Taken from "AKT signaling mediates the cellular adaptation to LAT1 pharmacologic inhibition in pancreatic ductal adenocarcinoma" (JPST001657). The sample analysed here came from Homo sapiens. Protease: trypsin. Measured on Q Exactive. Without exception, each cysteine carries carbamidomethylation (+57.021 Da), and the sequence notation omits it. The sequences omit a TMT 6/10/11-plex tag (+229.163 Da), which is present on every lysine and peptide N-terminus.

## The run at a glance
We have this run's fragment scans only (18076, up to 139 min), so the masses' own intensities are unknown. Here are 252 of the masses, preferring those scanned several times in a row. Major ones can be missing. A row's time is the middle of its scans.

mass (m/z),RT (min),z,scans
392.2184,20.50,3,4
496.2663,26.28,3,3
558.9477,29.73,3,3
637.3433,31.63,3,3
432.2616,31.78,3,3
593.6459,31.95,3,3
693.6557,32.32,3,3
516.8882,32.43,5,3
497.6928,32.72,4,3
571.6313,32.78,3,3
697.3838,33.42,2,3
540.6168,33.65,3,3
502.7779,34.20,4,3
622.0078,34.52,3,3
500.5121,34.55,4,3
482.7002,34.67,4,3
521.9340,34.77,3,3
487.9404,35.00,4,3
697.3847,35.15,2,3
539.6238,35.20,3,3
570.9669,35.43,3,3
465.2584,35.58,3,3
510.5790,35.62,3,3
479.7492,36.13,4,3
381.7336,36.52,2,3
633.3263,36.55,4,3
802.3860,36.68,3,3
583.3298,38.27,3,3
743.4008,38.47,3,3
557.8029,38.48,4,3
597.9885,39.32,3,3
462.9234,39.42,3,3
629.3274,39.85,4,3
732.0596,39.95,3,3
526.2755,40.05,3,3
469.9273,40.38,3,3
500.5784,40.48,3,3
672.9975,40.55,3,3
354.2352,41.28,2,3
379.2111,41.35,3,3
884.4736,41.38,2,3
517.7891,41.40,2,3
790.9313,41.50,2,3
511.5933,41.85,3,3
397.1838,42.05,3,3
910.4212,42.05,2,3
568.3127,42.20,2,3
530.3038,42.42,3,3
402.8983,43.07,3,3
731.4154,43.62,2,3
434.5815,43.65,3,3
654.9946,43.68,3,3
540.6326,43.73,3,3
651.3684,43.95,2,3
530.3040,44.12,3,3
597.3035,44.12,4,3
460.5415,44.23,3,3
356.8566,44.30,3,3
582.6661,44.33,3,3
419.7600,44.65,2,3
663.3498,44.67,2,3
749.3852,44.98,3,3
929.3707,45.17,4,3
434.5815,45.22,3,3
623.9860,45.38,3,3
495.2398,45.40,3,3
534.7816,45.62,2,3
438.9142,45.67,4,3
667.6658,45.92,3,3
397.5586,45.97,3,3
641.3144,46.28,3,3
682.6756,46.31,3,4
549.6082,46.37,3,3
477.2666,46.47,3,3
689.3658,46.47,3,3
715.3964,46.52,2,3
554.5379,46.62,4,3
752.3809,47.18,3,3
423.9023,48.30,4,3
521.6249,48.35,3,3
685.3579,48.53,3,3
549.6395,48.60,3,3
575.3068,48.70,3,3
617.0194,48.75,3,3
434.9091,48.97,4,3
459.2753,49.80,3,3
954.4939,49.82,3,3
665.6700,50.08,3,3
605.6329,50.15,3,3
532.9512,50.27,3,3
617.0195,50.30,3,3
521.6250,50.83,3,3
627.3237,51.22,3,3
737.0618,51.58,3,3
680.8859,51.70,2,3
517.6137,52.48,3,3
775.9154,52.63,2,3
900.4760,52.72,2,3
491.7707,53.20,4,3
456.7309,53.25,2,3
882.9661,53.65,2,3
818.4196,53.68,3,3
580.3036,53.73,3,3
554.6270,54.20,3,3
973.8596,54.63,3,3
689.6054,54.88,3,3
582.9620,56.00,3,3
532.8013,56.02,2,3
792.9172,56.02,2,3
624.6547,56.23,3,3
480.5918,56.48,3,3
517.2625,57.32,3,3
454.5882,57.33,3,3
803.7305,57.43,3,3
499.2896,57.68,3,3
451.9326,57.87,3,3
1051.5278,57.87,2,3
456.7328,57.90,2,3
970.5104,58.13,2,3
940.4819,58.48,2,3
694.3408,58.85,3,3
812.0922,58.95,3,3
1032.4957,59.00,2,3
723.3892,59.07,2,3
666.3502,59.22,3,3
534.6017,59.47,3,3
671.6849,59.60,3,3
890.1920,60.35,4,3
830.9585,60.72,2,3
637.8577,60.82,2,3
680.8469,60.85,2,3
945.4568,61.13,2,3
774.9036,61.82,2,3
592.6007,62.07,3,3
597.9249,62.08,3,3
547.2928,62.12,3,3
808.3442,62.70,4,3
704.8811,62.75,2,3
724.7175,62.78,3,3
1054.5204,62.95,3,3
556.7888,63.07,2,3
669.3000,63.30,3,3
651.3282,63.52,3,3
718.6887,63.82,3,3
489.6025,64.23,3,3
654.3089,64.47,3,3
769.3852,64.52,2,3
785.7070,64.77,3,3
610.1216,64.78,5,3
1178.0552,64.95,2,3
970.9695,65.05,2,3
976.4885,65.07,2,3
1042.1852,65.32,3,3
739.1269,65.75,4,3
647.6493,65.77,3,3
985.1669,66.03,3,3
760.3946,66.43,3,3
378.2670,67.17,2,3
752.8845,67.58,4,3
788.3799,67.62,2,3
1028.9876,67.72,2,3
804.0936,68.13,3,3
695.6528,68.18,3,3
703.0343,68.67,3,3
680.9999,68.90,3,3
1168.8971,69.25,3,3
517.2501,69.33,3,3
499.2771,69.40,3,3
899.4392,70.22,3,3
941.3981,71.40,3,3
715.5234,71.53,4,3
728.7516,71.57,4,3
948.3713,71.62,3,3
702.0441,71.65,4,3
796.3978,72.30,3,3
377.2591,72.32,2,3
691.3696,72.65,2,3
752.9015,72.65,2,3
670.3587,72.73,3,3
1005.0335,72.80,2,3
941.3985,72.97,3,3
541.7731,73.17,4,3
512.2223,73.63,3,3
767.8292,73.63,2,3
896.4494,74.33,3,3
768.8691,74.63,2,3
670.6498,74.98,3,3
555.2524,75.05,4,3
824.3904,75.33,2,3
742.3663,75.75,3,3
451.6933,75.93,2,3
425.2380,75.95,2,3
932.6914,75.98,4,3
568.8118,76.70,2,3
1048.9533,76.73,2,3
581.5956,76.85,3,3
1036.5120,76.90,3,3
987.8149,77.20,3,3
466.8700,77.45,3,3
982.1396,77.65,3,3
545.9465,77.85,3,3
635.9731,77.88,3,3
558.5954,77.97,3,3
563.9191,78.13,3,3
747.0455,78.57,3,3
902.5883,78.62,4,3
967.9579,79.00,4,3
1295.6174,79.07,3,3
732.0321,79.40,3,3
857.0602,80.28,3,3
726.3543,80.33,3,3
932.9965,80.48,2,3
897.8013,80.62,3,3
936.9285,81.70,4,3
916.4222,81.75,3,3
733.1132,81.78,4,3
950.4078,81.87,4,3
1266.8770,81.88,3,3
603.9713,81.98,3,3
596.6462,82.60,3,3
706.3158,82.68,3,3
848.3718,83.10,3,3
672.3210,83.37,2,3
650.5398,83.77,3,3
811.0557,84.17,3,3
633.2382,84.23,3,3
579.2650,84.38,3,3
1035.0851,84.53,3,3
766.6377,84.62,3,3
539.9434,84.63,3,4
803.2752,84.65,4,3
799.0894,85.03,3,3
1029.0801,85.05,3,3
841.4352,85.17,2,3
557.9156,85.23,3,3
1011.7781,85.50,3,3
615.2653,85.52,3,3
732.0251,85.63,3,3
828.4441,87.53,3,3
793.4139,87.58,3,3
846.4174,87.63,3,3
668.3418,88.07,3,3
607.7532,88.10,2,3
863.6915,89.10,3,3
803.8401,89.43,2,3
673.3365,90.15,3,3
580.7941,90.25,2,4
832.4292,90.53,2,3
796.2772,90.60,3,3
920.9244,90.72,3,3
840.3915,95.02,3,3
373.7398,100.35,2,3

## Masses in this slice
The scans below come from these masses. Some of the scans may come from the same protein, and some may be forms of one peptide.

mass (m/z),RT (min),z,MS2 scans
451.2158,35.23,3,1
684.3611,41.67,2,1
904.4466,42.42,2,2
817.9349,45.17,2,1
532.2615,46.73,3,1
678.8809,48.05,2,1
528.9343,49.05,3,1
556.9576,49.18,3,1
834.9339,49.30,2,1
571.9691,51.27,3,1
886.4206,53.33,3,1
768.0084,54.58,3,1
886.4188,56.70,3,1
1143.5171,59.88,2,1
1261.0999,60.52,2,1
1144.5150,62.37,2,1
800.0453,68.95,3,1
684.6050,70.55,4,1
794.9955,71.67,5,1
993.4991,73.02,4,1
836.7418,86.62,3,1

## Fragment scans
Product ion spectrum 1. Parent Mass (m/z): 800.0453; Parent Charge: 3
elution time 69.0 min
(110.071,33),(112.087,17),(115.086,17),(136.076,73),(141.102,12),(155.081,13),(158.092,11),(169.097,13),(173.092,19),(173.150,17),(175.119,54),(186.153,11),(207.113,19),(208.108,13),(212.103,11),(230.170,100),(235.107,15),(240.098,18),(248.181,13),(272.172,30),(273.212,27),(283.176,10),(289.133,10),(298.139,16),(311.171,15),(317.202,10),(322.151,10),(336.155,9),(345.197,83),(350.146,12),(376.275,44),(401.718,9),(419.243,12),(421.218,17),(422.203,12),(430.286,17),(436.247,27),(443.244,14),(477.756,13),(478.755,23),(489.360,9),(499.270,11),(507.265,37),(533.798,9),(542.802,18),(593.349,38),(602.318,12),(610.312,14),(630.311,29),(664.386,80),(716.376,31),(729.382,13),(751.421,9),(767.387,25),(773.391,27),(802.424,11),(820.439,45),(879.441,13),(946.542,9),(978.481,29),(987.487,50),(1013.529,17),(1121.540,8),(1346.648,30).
ID: DPGMVRS(+79.97)PQNQYPAELMR (almost certain)
Protein: DNA replication licensing factor MCM7 (MCM7, P33993)
Labelled peaks: imm R-NH3 (112.087) | imm Y (136.076) | y1-NH3 (158.092) | y1 (175.119) | cleaved tag (230.170) | y2-NH3 (289.133) | int PAE (298.139) | a1 (317.202) | b1 (345.197) | y3 (419.243) | b6(2+) (443.244) | b7-H3PO4(2+) (477.756) | b3 (499.270) | a4 (602.318) | b4 (630.311) | y6 (716.376) | b5 (729.382) | prec-H3PO4(3+) (767.387) | y7 (879.441) | y17-H3PO4(2+) (978.481) | y9 (1121.540) | y11 (1346.648)

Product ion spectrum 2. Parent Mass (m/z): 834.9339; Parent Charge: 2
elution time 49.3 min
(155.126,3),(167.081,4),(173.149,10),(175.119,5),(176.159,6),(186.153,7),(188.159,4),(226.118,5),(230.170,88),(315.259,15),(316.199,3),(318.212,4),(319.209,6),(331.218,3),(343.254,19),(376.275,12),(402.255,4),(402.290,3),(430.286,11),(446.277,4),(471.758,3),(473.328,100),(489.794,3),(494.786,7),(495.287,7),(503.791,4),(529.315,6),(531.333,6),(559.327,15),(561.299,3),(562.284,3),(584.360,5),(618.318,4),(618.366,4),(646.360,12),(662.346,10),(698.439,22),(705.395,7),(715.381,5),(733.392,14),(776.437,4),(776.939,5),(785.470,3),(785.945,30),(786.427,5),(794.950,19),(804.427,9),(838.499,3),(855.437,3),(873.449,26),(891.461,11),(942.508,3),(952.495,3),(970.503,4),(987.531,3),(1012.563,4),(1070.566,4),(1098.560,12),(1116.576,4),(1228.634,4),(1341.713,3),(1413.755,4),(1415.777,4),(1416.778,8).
ID: LSESSAS(+79.97)PQPK (almost certain)
Protein: MSL complex subunit 3 (MSL3, Q8N5Y2)
Labelled peaks: int PQ (226.118) | cleaved tag (230.170) | a1 (315.259) | b1 (343.254) | y1 (376.275) | a2 (402.290) | b2 (430.286) | y2 (473.328) | a3 (531.333) | b3 (559.327) | y3-NH3 (584.360) | a4 (618.366) | b4 (646.360) | y4 (698.439) | a5 (705.395) | b5-H2O (715.381) | b5 (733.392) | a6 (776.437) | prec-H3PO4(2+) (785.945) | b6 (804.427) | y6-H3PO4 (838.499) | b7-H3PO4 (873.449) | b8-H3PO4 (970.503) | y8-H3PO4 (1012.563) | b9-H3PO4 (1098.560) | y10-H3PO4 (1228.634)

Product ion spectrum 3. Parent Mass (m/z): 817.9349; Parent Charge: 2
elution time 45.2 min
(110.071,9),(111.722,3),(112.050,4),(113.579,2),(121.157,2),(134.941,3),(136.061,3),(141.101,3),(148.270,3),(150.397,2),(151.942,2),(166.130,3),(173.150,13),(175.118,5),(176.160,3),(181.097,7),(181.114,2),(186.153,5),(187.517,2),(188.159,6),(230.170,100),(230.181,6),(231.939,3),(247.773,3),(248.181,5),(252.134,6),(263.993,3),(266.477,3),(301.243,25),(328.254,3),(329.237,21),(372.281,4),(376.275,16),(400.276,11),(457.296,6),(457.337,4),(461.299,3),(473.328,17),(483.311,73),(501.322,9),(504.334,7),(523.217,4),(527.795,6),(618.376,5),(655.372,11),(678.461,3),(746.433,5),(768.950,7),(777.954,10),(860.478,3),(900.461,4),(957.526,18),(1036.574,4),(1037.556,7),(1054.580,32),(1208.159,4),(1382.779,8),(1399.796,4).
ID: VAT(+79.97)PPNQNQK (almost certain)
Protein: Transmembrane protein 214 (TMEM214, Q6NUQ4)
Labelled peaks: cleaved tag (230.170) | a1 (301.243) | b1 (329.237) | a2 (372.281) | y1 (376.275) | b2 (400.276) | b3-H3PO4 (483.311) | y2 (504.334) | y7(2+) (527.795) | y3 (618.376) | y4 (746.433) | prec-H3PO4(2+) (768.950) | y5 (860.478) | y6 (957.526) | y7-NH3 (1037.556) | y7 (1054.580)

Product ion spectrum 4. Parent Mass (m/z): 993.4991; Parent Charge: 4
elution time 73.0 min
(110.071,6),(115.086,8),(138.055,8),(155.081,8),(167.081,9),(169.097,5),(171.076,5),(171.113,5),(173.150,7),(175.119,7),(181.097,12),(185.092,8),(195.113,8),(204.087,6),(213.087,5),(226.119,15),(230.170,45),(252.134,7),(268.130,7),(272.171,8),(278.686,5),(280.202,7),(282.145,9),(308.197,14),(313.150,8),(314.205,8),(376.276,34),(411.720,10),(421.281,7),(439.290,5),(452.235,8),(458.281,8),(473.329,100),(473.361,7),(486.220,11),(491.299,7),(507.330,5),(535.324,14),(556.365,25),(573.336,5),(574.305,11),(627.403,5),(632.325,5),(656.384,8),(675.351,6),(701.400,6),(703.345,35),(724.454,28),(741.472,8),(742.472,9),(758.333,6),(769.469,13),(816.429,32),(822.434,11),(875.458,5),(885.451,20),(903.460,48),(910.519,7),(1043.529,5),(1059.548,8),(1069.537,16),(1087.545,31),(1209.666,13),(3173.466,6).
ID: SQEELSPSPPLLNPSTPQSTESQPTTGEPAT(+79.97)PK (highly likely)
Protein: MSL complex subunit 3 (MSL3, Q8N5Y2)
Labelled peaks: int SP-H2O (167.081) | int PA (169.097) | int SP (185.092) | int PP (195.113) | int PQ (226.119) | cleaved tag (230.170) | y3-H3PO4(2+) (278.686) | int PSP (282.145) | int PPL (308.197) | int PQS (313.150) | y4-H3PO4(2+) (314.205) | y1 (376.276) | y5(2+) (411.720) | int PPLL (421.281) | y2 (473.329) | int PTTGE (486.220) | int PPLLN (535.324) | y3-H3PO4 (556.365) | b3 (574.305) | y4-H3PO4 (627.403) | a4 (675.351) | b4 (703.345) | y5-H3PO4 (724.454) | b5 (816.429) | y5 (822.434) | b6-H2O (885.451) | b6 (903.460) | y7-H3PO4 (910.519) | a8 (1059.548) | b8-H2O (1069.537) | b8 (1087.545) | y10-H3PO4 (1209.666)

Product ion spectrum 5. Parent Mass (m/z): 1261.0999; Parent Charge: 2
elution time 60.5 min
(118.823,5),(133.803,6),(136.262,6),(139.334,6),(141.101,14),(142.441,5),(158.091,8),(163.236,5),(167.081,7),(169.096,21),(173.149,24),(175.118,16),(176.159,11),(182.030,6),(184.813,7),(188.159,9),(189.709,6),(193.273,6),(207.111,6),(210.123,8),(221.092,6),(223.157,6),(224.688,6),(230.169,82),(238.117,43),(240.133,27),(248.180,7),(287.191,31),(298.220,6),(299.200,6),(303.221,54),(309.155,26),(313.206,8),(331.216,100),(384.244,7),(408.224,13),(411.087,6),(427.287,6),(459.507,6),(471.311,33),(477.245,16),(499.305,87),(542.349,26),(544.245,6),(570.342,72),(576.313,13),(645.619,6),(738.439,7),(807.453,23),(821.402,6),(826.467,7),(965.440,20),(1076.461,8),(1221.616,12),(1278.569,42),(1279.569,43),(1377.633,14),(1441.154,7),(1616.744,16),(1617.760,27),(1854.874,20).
ID: TPAAPAS(+79.97)PAAVPSEGSGGSTTGWR (highly likely)
Protein: Major centromere autoantigen B (CENPB, P07199)
Labelled peaks: int PA-CO (141.101) | y1-NH3 (158.091) | int PA (169.096) | y1 (175.118) | cleaved tag (230.169) | int PAA (240.133) | a1 (303.221) | b1 (331.216) | int PAAPA (408.224) | a3 (471.311) | b3 (499.305) | a4 (542.349) | b4 (570.342) | b7-H3PO4 (807.453) | y10 (965.440) | y11-H2O (1076.461) | y13 (1278.569) | y13+i (1279.569) | y14 (1377.633)

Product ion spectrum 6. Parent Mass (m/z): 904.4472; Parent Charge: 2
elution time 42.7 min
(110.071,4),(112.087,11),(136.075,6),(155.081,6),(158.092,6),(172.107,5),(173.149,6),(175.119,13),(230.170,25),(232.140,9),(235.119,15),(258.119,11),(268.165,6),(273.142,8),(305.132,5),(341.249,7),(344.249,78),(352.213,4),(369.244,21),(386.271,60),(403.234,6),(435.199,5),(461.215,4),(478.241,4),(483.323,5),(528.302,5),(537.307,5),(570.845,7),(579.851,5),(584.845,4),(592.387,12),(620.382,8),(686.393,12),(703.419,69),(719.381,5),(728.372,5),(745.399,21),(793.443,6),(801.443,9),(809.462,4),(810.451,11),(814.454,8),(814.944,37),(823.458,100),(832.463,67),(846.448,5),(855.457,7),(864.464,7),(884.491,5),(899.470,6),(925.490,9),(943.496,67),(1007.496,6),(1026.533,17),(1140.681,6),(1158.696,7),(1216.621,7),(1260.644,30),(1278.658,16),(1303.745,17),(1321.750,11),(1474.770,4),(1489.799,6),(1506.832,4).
ID: RPHT(+79.97)PTPGIYM(+15.99)GR (almost certain)
Protein: Transformer-2 protein homolog beta (TRA2B, P62995)
Labelled peaks: imm H (110.071) | imm R-NH3 (112.087) | imm Y (136.075) | y1-NH3 (158.092) | y1 (175.119) | cleaved tag (230.170) | y2 (232.140) | int PGI (268.165) | b1 (386.271) | y4-CH4SO (478.241) | b2 (483.323) | b8-H3PO4(2+) (528.302) | b9-H3PO4(2+) (584.845) | a3 (592.387) | b3 (620.382) | b4-H3PO4 (703.419) | y7-CH4SO (745.399) | y8-CH4SO (846.448) | prec-H3PO4(2+) (855.457) | y9-CH4SO (943.496) | y9 (1007.496)

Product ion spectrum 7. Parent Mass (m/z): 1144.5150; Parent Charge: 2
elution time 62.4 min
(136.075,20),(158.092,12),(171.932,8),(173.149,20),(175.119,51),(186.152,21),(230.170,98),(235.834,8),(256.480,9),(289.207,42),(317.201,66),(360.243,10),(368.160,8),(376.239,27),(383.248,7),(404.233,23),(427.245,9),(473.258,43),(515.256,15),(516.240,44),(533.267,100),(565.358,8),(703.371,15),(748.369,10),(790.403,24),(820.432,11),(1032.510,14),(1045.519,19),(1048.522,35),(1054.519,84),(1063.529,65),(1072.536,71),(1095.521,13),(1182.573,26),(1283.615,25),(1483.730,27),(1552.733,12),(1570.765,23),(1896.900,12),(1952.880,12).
ID: SSS(+79.97)M(+15.99)SSLTGAYTSGIPSSSR (highly likely)
Protein: Nuclear envelope pore membrane protein POM 121C (POM121C, A8CG34)
Labelled peaks: imm Y (136.075) | y1-NH3 (158.092) | y1 (175.119) | cleaved tag (230.170) | a1 (289.207) | b1 (317.201) | a2 (376.239) | b2 (404.233) | b3-H3PO4 (473.258) | y5-H2O (515.256) | y5-NH3 (516.240) | y5 (533.267) | y7 (703.371) | y8 (790.403) | y10 (1054.519) | prec-H3PO4(2+) (1095.521) | y12 (1182.573) | y13 (1283.615) | y15 (1483.730) | y16 (1570.765)

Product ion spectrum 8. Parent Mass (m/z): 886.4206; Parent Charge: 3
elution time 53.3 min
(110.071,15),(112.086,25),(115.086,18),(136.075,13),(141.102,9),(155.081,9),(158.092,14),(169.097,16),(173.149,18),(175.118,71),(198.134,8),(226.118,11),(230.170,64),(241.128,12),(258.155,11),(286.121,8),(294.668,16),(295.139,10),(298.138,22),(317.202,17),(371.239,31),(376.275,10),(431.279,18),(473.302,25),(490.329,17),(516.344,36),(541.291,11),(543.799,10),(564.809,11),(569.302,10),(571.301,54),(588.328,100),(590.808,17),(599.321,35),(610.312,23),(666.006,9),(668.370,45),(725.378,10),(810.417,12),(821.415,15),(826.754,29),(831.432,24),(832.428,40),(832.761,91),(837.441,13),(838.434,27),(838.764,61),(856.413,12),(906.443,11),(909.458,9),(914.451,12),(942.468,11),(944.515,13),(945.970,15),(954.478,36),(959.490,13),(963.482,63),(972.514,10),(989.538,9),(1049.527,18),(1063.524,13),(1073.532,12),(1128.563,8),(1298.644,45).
ID: SRDPGMVRS(+79.97)PQNQYPAELM(+15.99)R (highly likely)
Protein: DNA replication licensing factor MCM7 (MCM7, P33993)
Labelled peaks: imm R-NH3 (112.086) | imm Y (136.075) | y1-NH3 (158.092) | y1 (175.118) | cleaved tag (230.170) | y2-CH4SO (258.155) | int PGM (286.121) | b3(2+) (294.668) | int PAE (298.138) | b1 (317.202) | y3-CH4SO (371.239) | b2 (473.302) | int PGMVR (541.291) | b8(2+) (564.809) | b3-NH3 (571.301) | b3 (588.328) | b9-H3PO4(2+) (599.321) | y6-CH4SO (668.370) | b5-NH3 (725.378) | y7-CH4SO (831.432) | b6-NH3 (856.413) | b14-H3PO4(2+) (914.451) | a7 (944.515) | y8-CH4SO (959.490) | b7 (972.514) | y9-CH4SO (1073.532) | y11-CH4SO (1298.644)

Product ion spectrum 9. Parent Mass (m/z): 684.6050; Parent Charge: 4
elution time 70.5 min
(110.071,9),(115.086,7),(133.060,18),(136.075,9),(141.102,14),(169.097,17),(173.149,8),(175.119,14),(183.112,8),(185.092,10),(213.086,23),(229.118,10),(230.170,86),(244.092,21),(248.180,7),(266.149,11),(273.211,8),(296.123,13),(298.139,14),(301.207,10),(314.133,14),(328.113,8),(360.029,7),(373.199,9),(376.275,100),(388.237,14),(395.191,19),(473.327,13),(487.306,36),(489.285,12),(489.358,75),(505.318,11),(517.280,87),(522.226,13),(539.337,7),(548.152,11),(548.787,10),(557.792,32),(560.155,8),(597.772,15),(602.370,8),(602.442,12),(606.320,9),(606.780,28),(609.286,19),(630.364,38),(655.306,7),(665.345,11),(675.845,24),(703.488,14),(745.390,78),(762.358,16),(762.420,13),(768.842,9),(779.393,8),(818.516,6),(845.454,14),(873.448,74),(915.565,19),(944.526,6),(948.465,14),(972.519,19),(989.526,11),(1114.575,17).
ID: RVNSASS(+79.97)SNPPAEVDPDTILK (less likely); alternatively RVNSAS(+79.97)SSNPPAEVDPDTILK (less likely); alternatively RVNSASSS(+79.97)NPPAEVDPDTILK (less likely); alternatively RVNS(+79.97)ASSSNPPAEVDPDTILK (less likely)
Protein: Polymerase delta-interacting protein 3 (POLDIP3, Q9BY77)
Labelled peaks (best match): cleaved tag (230.170) | int PPA (266.149) | int PDT-H2O (296.123) | int PAE (298.139) | int PDT (314.133) | int DPD (328.113) | y1 (376.275) | int PPAE (395.191) | y2 (489.358) | b9-H3PO4(2+) (557.792) | b9-H2O(2+) (597.772) | y3 (602.442) | b10-H3PO4(2+) (606.320) | b9(2+) (606.780) | int PPAEVD (609.286) | b10(2+) (655.306) | y4 (703.488) | y12(2+) (762.420) | y5 (818.516) | y6 (915.565) | b9-H3PO4 (1114.575)

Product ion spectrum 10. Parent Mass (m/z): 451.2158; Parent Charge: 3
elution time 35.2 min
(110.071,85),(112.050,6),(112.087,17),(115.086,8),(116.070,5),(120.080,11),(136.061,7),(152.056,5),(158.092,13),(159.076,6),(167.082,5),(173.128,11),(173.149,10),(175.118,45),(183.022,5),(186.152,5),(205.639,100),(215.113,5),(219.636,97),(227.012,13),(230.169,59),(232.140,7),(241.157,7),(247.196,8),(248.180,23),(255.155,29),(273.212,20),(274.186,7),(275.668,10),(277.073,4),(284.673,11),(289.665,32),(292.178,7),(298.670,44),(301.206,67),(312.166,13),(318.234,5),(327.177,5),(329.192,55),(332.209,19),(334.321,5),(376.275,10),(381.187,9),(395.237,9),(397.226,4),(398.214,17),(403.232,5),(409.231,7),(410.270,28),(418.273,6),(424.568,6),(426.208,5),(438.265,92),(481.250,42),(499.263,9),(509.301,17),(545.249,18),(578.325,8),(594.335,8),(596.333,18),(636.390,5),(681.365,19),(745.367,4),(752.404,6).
ID: AHASLM(+15.99)S(+79.97)PGR (almost certain)
Protein: Protein NPAT (NPAT, Q14207)
Labelled peaks: imm H (110.071) | imm R-NH3 (112.087) | y1-NH3 (158.092) | int AS (159.076) | y1 (175.118) | y2-NH3 (215.113) | b2(2+) (219.636) | cleaved tag (230.169) | y2 (232.140) | b3(2+) (255.155) | a1 (273.212) | b4-H2O(2+) (289.665) | b4(2+) (298.670) | b1 (301.206) | y3-NH3 (312.166) | y3 (329.192) | y4-H3PO4 (398.214) | a2 (410.270) | b2 (438.265) | b3 (509.301) | y5-H3PO4 (545.249) | b4-H2O (578.325) | b4 (596.333) | y7-H3PO4 (745.367)

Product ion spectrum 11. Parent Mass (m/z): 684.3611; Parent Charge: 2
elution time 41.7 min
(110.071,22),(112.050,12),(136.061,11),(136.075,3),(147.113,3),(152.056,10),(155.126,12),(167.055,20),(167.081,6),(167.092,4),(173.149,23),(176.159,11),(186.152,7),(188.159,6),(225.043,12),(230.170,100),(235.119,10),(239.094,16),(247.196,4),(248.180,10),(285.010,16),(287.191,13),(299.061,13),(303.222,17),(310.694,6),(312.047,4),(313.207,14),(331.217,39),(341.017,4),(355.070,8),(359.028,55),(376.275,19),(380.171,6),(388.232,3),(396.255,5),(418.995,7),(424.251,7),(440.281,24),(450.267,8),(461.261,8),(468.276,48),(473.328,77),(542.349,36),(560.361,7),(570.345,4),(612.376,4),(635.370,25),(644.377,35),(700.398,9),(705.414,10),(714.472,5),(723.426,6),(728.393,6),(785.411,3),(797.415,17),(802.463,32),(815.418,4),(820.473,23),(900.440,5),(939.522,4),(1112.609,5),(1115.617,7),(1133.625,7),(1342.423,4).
ID: THPYS(+79.97)PK (almost certain)
Protein: Upstream stimulatory factor 2 (USF2, Q15853) (or a close relative)
Labelled peaks: imm H (110.071) | imm Y (136.075) | cleaved tag (230.170) | int HP (235.119) | a1 (303.222) | b1 (331.217) | y1 (376.275) | a2 (440.281) | b2-H2O (450.267) | b2 (468.276) | y2 (473.328) | y3-H3PO4 (542.349) | prec-H3PO4(2+) (635.370) | a4 (700.398) | y4-H3PO4 (705.414) | b4 (728.393) | b5-H3PO4 (797.415) | y5-H3PO4 (802.463) | y5 (900.440) | y6-H3PO4 (939.522)

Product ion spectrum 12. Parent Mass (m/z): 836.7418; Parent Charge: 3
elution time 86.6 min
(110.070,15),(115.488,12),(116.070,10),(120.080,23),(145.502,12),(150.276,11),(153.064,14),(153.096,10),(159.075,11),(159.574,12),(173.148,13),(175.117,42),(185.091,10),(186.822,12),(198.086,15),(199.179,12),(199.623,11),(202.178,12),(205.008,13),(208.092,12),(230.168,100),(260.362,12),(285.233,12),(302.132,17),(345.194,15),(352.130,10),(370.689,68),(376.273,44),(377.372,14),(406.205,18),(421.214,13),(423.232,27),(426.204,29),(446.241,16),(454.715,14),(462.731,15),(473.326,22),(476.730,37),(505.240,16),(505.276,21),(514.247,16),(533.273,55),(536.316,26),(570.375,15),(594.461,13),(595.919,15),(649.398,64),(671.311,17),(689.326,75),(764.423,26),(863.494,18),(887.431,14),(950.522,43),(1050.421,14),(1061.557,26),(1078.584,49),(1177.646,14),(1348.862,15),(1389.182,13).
ID: DTSSS(+79.97)PTTGSTVQSVDLIFTR (more likely than not); alternatively DTSS(+79.97)SPTTGSTVQSVDLIFTR (less likely)
Protein: RWD domain-containing protein 2B (RWDD2B, P57060)
Labelled peaks (best match): imm F (120.080) | int TG (159.075) | y1 (175.117) | cleaved tag (230.168) | int SVD (302.132) | b1 (345.194) | y3-NH3 (406.205) | y3 (423.232) | b2 (446.241) | a3 (505.276) | b3 (533.273) | y4 (536.316) | y5 (649.398) | b5-H3PO4 (689.326) | y6 (764.423) | y7 (863.494) | b7-H3PO4 (887.431) | y8 (950.522) | y9-NH3 (1061.557) | y9 (1078.584) | y10 (1177.646)

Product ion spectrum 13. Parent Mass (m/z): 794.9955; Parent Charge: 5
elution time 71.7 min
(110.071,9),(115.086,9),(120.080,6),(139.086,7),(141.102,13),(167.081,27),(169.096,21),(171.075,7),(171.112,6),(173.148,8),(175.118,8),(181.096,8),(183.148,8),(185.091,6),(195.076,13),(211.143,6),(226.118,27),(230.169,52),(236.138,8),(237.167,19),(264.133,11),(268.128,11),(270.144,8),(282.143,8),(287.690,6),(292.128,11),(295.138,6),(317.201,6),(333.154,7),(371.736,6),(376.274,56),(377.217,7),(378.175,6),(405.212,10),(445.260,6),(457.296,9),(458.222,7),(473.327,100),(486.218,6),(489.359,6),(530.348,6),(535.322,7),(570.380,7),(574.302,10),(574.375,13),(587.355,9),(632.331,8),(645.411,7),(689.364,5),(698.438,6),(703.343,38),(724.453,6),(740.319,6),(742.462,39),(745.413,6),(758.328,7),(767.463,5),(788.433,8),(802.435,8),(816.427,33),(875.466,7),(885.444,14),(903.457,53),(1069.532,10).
The same neutral mass as scan 4, in a different charge state. A modification may sit on another residue here, which would move the fragments between the two sites. Shared peaks include scan 4's b3, b4, b5, b6, y1 and y2.
ID: SQEELSPS(+79.97)PPLLNPSTPQSTESQPTTGEPATPK (more likely than not)
Protein: MSL complex subunit 3 (MSL3, Q8N5Y2), if the peptide is right
Labelled peaks: int PA-CO (141.102) | int SP-H2O (167.081) | int PA (169.096) | int PL-CO (183.148) | int SP (185.091) | int PL (211.143) | int PQ (226.118) | cleaved tag (230.169) | y2(2+) (237.167) | int PAT (270.144) | y3(2+) (287.690) | b1 (317.201) | y5(2+) (371.736) | y1 (376.274) | b2 (445.260) | y2 (473.327) | int PTTGE (486.218) | int PPLLN (535.322) | b3 (574.302) | y3 (574.375) | y4 (645.411) | b4 (703.343) | y5-H2O (724.453) | y5 (742.462) | a5 (788.433) | b5 (816.427) | a6 (875.466) | b6-H2O (885.444) | b6 (903.457) | b8-H3PO4 (1069.532)

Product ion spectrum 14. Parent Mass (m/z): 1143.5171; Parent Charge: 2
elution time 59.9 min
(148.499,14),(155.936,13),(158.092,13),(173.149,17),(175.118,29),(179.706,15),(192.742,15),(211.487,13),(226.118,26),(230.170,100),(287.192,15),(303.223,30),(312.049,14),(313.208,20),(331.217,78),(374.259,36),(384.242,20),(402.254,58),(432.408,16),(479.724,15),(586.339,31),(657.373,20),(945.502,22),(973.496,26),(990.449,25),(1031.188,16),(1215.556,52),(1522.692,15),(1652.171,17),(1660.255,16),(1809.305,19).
ID: TAPSAGMQPQPSLCSS(+79.97)AMR (less likely); alternatively TAPSAGMQPQPSLCS(+79.97)SAMR (less likely); alternatively TAPSAGMQPQPS(+79.97)LCSSAMR (less likely)
Protein: Calcium/calmodulin-dependent protein kinase type II subunit gamma (CAMK2G, Q13555)
Labelled peaks (best match): y1-NH3 (158.092) | y1 (175.118) | int QP (226.118) | cleaved tag (230.170) | a1 (303.223) | b1 (331.217) | a2 (374.259) | b2-H2O (384.242) | b2 (402.254) | b4 (586.339) | b5 (657.373) | a8 (945.502) | b8 (973.496) | y9-H3PO4 (990.449) | y11-H3PO4 (1215.556)

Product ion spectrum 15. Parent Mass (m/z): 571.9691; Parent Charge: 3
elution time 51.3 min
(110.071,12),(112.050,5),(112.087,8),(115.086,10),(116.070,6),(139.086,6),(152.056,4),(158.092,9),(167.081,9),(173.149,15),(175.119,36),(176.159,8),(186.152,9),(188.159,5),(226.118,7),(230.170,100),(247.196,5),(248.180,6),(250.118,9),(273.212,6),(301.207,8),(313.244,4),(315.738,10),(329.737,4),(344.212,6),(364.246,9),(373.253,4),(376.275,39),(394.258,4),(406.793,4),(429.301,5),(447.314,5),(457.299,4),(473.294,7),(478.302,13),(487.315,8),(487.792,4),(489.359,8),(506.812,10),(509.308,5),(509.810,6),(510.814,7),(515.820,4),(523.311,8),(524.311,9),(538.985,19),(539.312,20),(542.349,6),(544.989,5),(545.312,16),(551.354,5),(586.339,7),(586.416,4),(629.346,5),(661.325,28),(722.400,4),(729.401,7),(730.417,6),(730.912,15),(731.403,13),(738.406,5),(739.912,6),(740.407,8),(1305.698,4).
ID: AKS(+79.97)LDGVTNDR (almost certain)
Protein: 7-dehydrocholesterol reductase (DHCR7, Q9UBM7)
Labelled peaks: imm R-NH3 (112.087) | y1-NH3 (158.092) | y1 (175.119) | cleaved tag (230.170) | a1 (273.212) | b1 (301.207) | b2(2+) (329.737) | b3-H3PO4(2+) (364.246) | b5-H3PO4(2+) (478.302) | b6-H3PO4(2+) (506.812) | prec-H3PO4(3+) (539.312) | y6 (661.325)

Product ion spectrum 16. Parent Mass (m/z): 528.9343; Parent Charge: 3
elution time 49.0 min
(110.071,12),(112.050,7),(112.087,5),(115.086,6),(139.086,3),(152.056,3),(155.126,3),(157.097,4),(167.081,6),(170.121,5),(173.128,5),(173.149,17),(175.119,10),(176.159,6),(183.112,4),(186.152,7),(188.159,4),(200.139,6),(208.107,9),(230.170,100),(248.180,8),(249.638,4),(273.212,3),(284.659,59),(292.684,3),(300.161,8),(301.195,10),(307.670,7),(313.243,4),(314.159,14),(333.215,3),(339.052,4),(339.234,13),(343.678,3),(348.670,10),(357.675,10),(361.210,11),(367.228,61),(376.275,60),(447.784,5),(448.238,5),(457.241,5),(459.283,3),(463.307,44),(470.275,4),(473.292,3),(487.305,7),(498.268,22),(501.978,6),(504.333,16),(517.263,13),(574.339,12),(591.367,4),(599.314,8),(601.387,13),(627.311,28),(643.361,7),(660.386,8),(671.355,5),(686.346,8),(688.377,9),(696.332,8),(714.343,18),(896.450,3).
ID: HMESLS(+79.97)QSK (highly likely)
Protein: Enhancer of mRNA-decapping protein 3 (EDC3, Q96F86)
Labelled peaks: imm H (110.071) | cleaved tag (230.170) | b2(2+) (249.638) | b3(2+) (314.159) | a1 (339.234) | b4-H2O(2+) (348.670) | b4(2+) (357.675) | b1 (367.228) | y1 (376.275) | y2 (463.307) | a2 (470.275) | b2 (498.268) | y3-NH3 (574.339) | y3 (591.367) | a3 (599.314) | b3 (627.311) | y4-H3PO4 (660.386) | a4 (686.346) | b4-H2O (696.332) | b4 (714.343) | b6-H3PO4 (896.450)

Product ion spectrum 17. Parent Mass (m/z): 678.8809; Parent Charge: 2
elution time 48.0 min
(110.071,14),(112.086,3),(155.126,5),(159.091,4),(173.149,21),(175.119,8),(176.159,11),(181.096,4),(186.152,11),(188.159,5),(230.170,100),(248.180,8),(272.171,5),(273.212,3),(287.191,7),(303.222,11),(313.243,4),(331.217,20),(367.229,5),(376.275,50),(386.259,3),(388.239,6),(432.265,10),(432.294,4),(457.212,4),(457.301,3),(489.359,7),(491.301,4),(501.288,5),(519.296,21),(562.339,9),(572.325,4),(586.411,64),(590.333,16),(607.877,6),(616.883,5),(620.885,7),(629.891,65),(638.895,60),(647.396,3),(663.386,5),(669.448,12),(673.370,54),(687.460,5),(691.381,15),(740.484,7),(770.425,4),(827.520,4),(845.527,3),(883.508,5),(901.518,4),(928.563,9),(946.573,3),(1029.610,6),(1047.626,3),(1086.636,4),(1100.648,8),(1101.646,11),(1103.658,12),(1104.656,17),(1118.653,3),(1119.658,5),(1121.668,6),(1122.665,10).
ID: TTSAT(+79.97)PLK (almost certain)
Protein: Protein NPAT (NPAT, Q14207)
Labelled peaks: cleaved tag (230.170) | a1 (303.222) | b1 (331.217) | y1 (376.275) | b2 (432.265) | y2 (489.359) | a3 (491.301) | b3-H2O (501.288) | b3 (519.296) | a4 (562.339) | b4-H2O (572.325) | y3 (586.411) | b4 (590.333) | prec-H3PO4(2+) (629.891) | y4-H3PO4 (669.448) | b5-H3PO4 (673.370) | y5-H3PO4 (740.484) | b6-H3PO4 (770.425) | y6-H3PO4 (827.520) | b7-H3PO4 (883.508) | y7-H3PO4 (928.563)

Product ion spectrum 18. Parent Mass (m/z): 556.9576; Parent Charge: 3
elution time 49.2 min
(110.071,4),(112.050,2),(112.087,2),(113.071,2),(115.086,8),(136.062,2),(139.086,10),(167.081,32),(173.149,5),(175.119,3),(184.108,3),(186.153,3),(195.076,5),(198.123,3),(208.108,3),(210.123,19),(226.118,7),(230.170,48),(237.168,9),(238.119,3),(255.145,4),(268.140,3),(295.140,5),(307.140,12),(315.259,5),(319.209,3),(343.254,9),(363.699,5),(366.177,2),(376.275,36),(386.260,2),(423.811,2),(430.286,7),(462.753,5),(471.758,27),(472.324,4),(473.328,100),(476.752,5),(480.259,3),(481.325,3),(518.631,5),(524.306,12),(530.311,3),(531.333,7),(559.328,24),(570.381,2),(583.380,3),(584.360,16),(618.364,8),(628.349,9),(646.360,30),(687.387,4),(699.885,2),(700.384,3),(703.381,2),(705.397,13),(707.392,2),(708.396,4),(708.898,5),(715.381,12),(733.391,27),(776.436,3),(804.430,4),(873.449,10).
Same neutral mass as scan 2, at another charge and at about the same time. The peaks in common include scan 2's b1, b2, b3, b4, b5, b6, y1 and y2.
ID: LSESSAS(+79.97)PQPK (almost certain)
Protein: MSL complex subunit 3 (MSL3, Q8N5Y2)
Labelled peaks: int PQ-CO (198.123) | int PQ (226.118) | cleaved tag (230.170) | y2(2+) (237.168) | a1 (315.259) | b1 (343.254) | y1 (376.275) | b2 (430.286) | y2 (473.328) | a3 (531.333) | b3 (559.328) | y3-NH3 (584.360) | a4 (618.364) | b4-H2O (628.349) | b4 (646.360) | a5 (705.397) | b5-H2O (715.381) | b5 (733.391) | a6 (776.436) | b6 (804.430) | b7-H3PO4 (873.449)

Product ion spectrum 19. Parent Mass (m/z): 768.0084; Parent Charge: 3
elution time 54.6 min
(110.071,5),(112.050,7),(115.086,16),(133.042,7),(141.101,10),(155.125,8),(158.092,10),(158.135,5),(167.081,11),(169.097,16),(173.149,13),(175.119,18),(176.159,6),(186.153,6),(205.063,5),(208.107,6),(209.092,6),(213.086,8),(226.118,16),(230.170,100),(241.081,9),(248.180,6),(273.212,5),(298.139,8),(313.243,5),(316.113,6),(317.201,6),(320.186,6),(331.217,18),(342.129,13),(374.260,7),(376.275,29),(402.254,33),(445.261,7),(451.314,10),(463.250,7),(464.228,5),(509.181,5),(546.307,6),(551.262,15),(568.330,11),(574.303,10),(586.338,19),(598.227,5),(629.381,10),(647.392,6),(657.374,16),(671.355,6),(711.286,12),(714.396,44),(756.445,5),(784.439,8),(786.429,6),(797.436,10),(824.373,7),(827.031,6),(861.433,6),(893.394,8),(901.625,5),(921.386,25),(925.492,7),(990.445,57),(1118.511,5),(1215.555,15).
ID: TAPSAGM(+15.99)QPQPS(+79.97)LCSSAMR (highly likely)
Protein: Calcium/calmodulin-dependent protein kinase type II subunit gamma (CAMK2G, Q13555)
Labelled peaks: imm C(cam) (133.042) | y1-NH3 (158.092) | y1 (175.119) | cleaved tag (230.170) | b1 (331.217) | a2 (374.260) | b2 (402.254) | y4 (464.228) | y5 (551.262) | b4-H2O (568.330) | b4 (586.338) | a5 (629.381) | b5 (657.374) | y6 (711.286) | b6 (714.396) | b7-CH4SO (797.436) | y7 (824.373) | b7 (861.433) | y8-H3PO4 (893.394) | b8-CH4SO (925.492) | y9-H3PO4 (990.445) | y10-H3PO4 (1118.511) | y11-H3PO4 (1215.555)

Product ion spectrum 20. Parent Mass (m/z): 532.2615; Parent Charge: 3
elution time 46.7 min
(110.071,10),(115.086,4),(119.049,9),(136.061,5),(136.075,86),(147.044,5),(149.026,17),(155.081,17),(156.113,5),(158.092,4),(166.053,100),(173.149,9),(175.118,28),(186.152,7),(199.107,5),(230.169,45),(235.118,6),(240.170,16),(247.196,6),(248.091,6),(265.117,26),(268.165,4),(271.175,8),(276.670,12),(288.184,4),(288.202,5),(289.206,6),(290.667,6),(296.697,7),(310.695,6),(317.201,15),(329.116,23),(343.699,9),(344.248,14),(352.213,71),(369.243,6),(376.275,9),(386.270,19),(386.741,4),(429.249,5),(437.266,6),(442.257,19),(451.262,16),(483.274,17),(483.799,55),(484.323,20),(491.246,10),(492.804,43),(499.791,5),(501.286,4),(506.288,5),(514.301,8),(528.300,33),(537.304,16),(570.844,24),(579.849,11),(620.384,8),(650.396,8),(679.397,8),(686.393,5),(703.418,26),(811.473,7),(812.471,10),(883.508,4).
ID: unassigned

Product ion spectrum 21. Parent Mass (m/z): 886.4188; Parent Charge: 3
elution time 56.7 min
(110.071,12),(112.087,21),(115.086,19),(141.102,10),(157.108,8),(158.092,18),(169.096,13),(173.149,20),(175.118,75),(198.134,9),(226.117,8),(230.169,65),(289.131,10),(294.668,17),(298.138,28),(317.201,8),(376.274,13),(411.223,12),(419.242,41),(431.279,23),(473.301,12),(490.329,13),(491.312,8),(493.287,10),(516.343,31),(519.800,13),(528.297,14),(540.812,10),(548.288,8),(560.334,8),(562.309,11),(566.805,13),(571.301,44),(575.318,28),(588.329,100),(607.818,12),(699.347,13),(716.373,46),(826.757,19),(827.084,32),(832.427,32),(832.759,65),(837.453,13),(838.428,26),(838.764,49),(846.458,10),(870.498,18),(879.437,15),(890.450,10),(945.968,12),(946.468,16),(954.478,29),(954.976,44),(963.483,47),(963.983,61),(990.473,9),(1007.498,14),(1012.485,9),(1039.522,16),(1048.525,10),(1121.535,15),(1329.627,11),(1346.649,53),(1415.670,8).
Same precursor as scan 8, but 3 min later. A modification may sit on another residue here, which would move the fragments between the two sites. Shared peaks include that scan's b1, b2, b3, b3(2+) and y1.
ID: SRDPGM(+15.99)VRS(+79.97)PQNQYPAELMR (almost certain)
Protein: DNA replication licensing factor MCM7 (MCM7, P33993)
Labelled peaks: imm R-NH3 (112.087) | y1-H2O (157.108) | y1-NH3 (158.092) | y1 (175.118) | cleaved tag (230.169) | y2-NH3 (289.131) | b3(2+) (294.668) | int PAE (298.138) | b1 (317.201) | int PAEL (411.223) | y3 (419.242) | b2 (473.301) | y4 (548.288) | a3 (560.334) | b3-NH3 (571.301) | b3 (588.329) | y6-NH3 (699.347) | y6 (716.373) | y7 (879.437) | y8-NH3 (990.473) | y8 (1007.498) | y9 (1121.535) | y11-NH3 (1329.627) | y11 (1346.649) | y12-H3PO4 (1415.670)

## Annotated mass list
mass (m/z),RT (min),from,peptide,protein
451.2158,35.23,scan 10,AHASLM(+15.99)S(+79.97)PGR,NPAT
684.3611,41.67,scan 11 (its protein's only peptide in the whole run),THPYS(+79.97)PK,USF2 (or a close relative) (rests on one peptide)
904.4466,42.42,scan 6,RPHT(+79.97)PTPGIYM(+15.99)GR,TRA2B
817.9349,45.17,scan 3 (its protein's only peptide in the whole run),VAT(+79.97)PPNQNQK,TMEM214 (rests on one peptide)
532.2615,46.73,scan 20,unlabelled,-
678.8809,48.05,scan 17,TTSAT(+79.97)PLK,NPAT
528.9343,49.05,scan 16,HMESLS(+79.97)QSK,EDC3
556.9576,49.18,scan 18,LSESSAS(+79.97)PQPK,MSL3
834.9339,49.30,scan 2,LSESSAS(+79.97)PQPK,MSL3
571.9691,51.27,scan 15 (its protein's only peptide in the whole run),AKS(+79.97)LDGVTNDR,DHCR7 (rests on one peptide)
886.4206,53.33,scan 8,SRDPGMVRS(+79.97)PQNQYPAELM(+15.99)R,MCM7
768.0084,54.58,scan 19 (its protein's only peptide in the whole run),TAPSAGM(+15.99)QPQPS(+79.97)LCSSAMR,CAMK2G (rests on one peptide)
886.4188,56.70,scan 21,SRDPGM(+15.99)VRS(+79.97)PQNQYPAELMR,MCM7
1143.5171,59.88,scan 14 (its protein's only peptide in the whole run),TAPSAGMQPQPSLCSS(+79.97)AMR (site uncertain),CAMK2G (rests on one peptide)
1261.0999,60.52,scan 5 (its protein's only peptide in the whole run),TPAAPAS(+79.97)PAAVPSEGSGGSTTGWR,CENPB (rests on one peptide)
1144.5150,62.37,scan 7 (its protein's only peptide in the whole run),SSS(+79.97)M(+15.99)SSLTGAYTSGIPSSSR,POM121C (rests on one peptide)
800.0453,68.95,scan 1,DPGMVRS(+79.97)PQNQYPAELMR,MCM7
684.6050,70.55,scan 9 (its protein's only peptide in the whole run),RVNSASS(+79.97)SNPPAEVDPDTILK (site uncertain),POLDIP3 (rests on one peptide)
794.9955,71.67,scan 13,SQEELSPS(+79.97)PPLLNPSTPQSTESQPTTGEPATPK (uncertain),"MSL3, if the peptide is right"
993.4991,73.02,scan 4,SQEELSPSPPLLNPSTPQSTESQPTTGEPAT(+79.97)PK,MSL3
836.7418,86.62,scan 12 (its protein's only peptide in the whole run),DTSSS(+79.97)PTTGSTVQSVDLIFTR (site uncertain),RWDD2B (rests on one peptide)

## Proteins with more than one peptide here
- Scans 1, 8 and 21: 2 peptides of DNA replication licensing factor MCM7 (MCM7, P33993). These scans cover residues 113-132 of its 719 residues.
- Scans 2, 4 and 18: 2 peptides of MSL complex subunit 3 (MSL3, Q8N5Y2). These scans cover residues 304-336 and 361-371 of its 521 residues. Scan 13 may belong here too.
- Scans 10 and 17: 2 peptides of Protein NPAT (NPAT, Q14207). These scans cover residues 201-210 and 1346-1353 of its 1427 residues.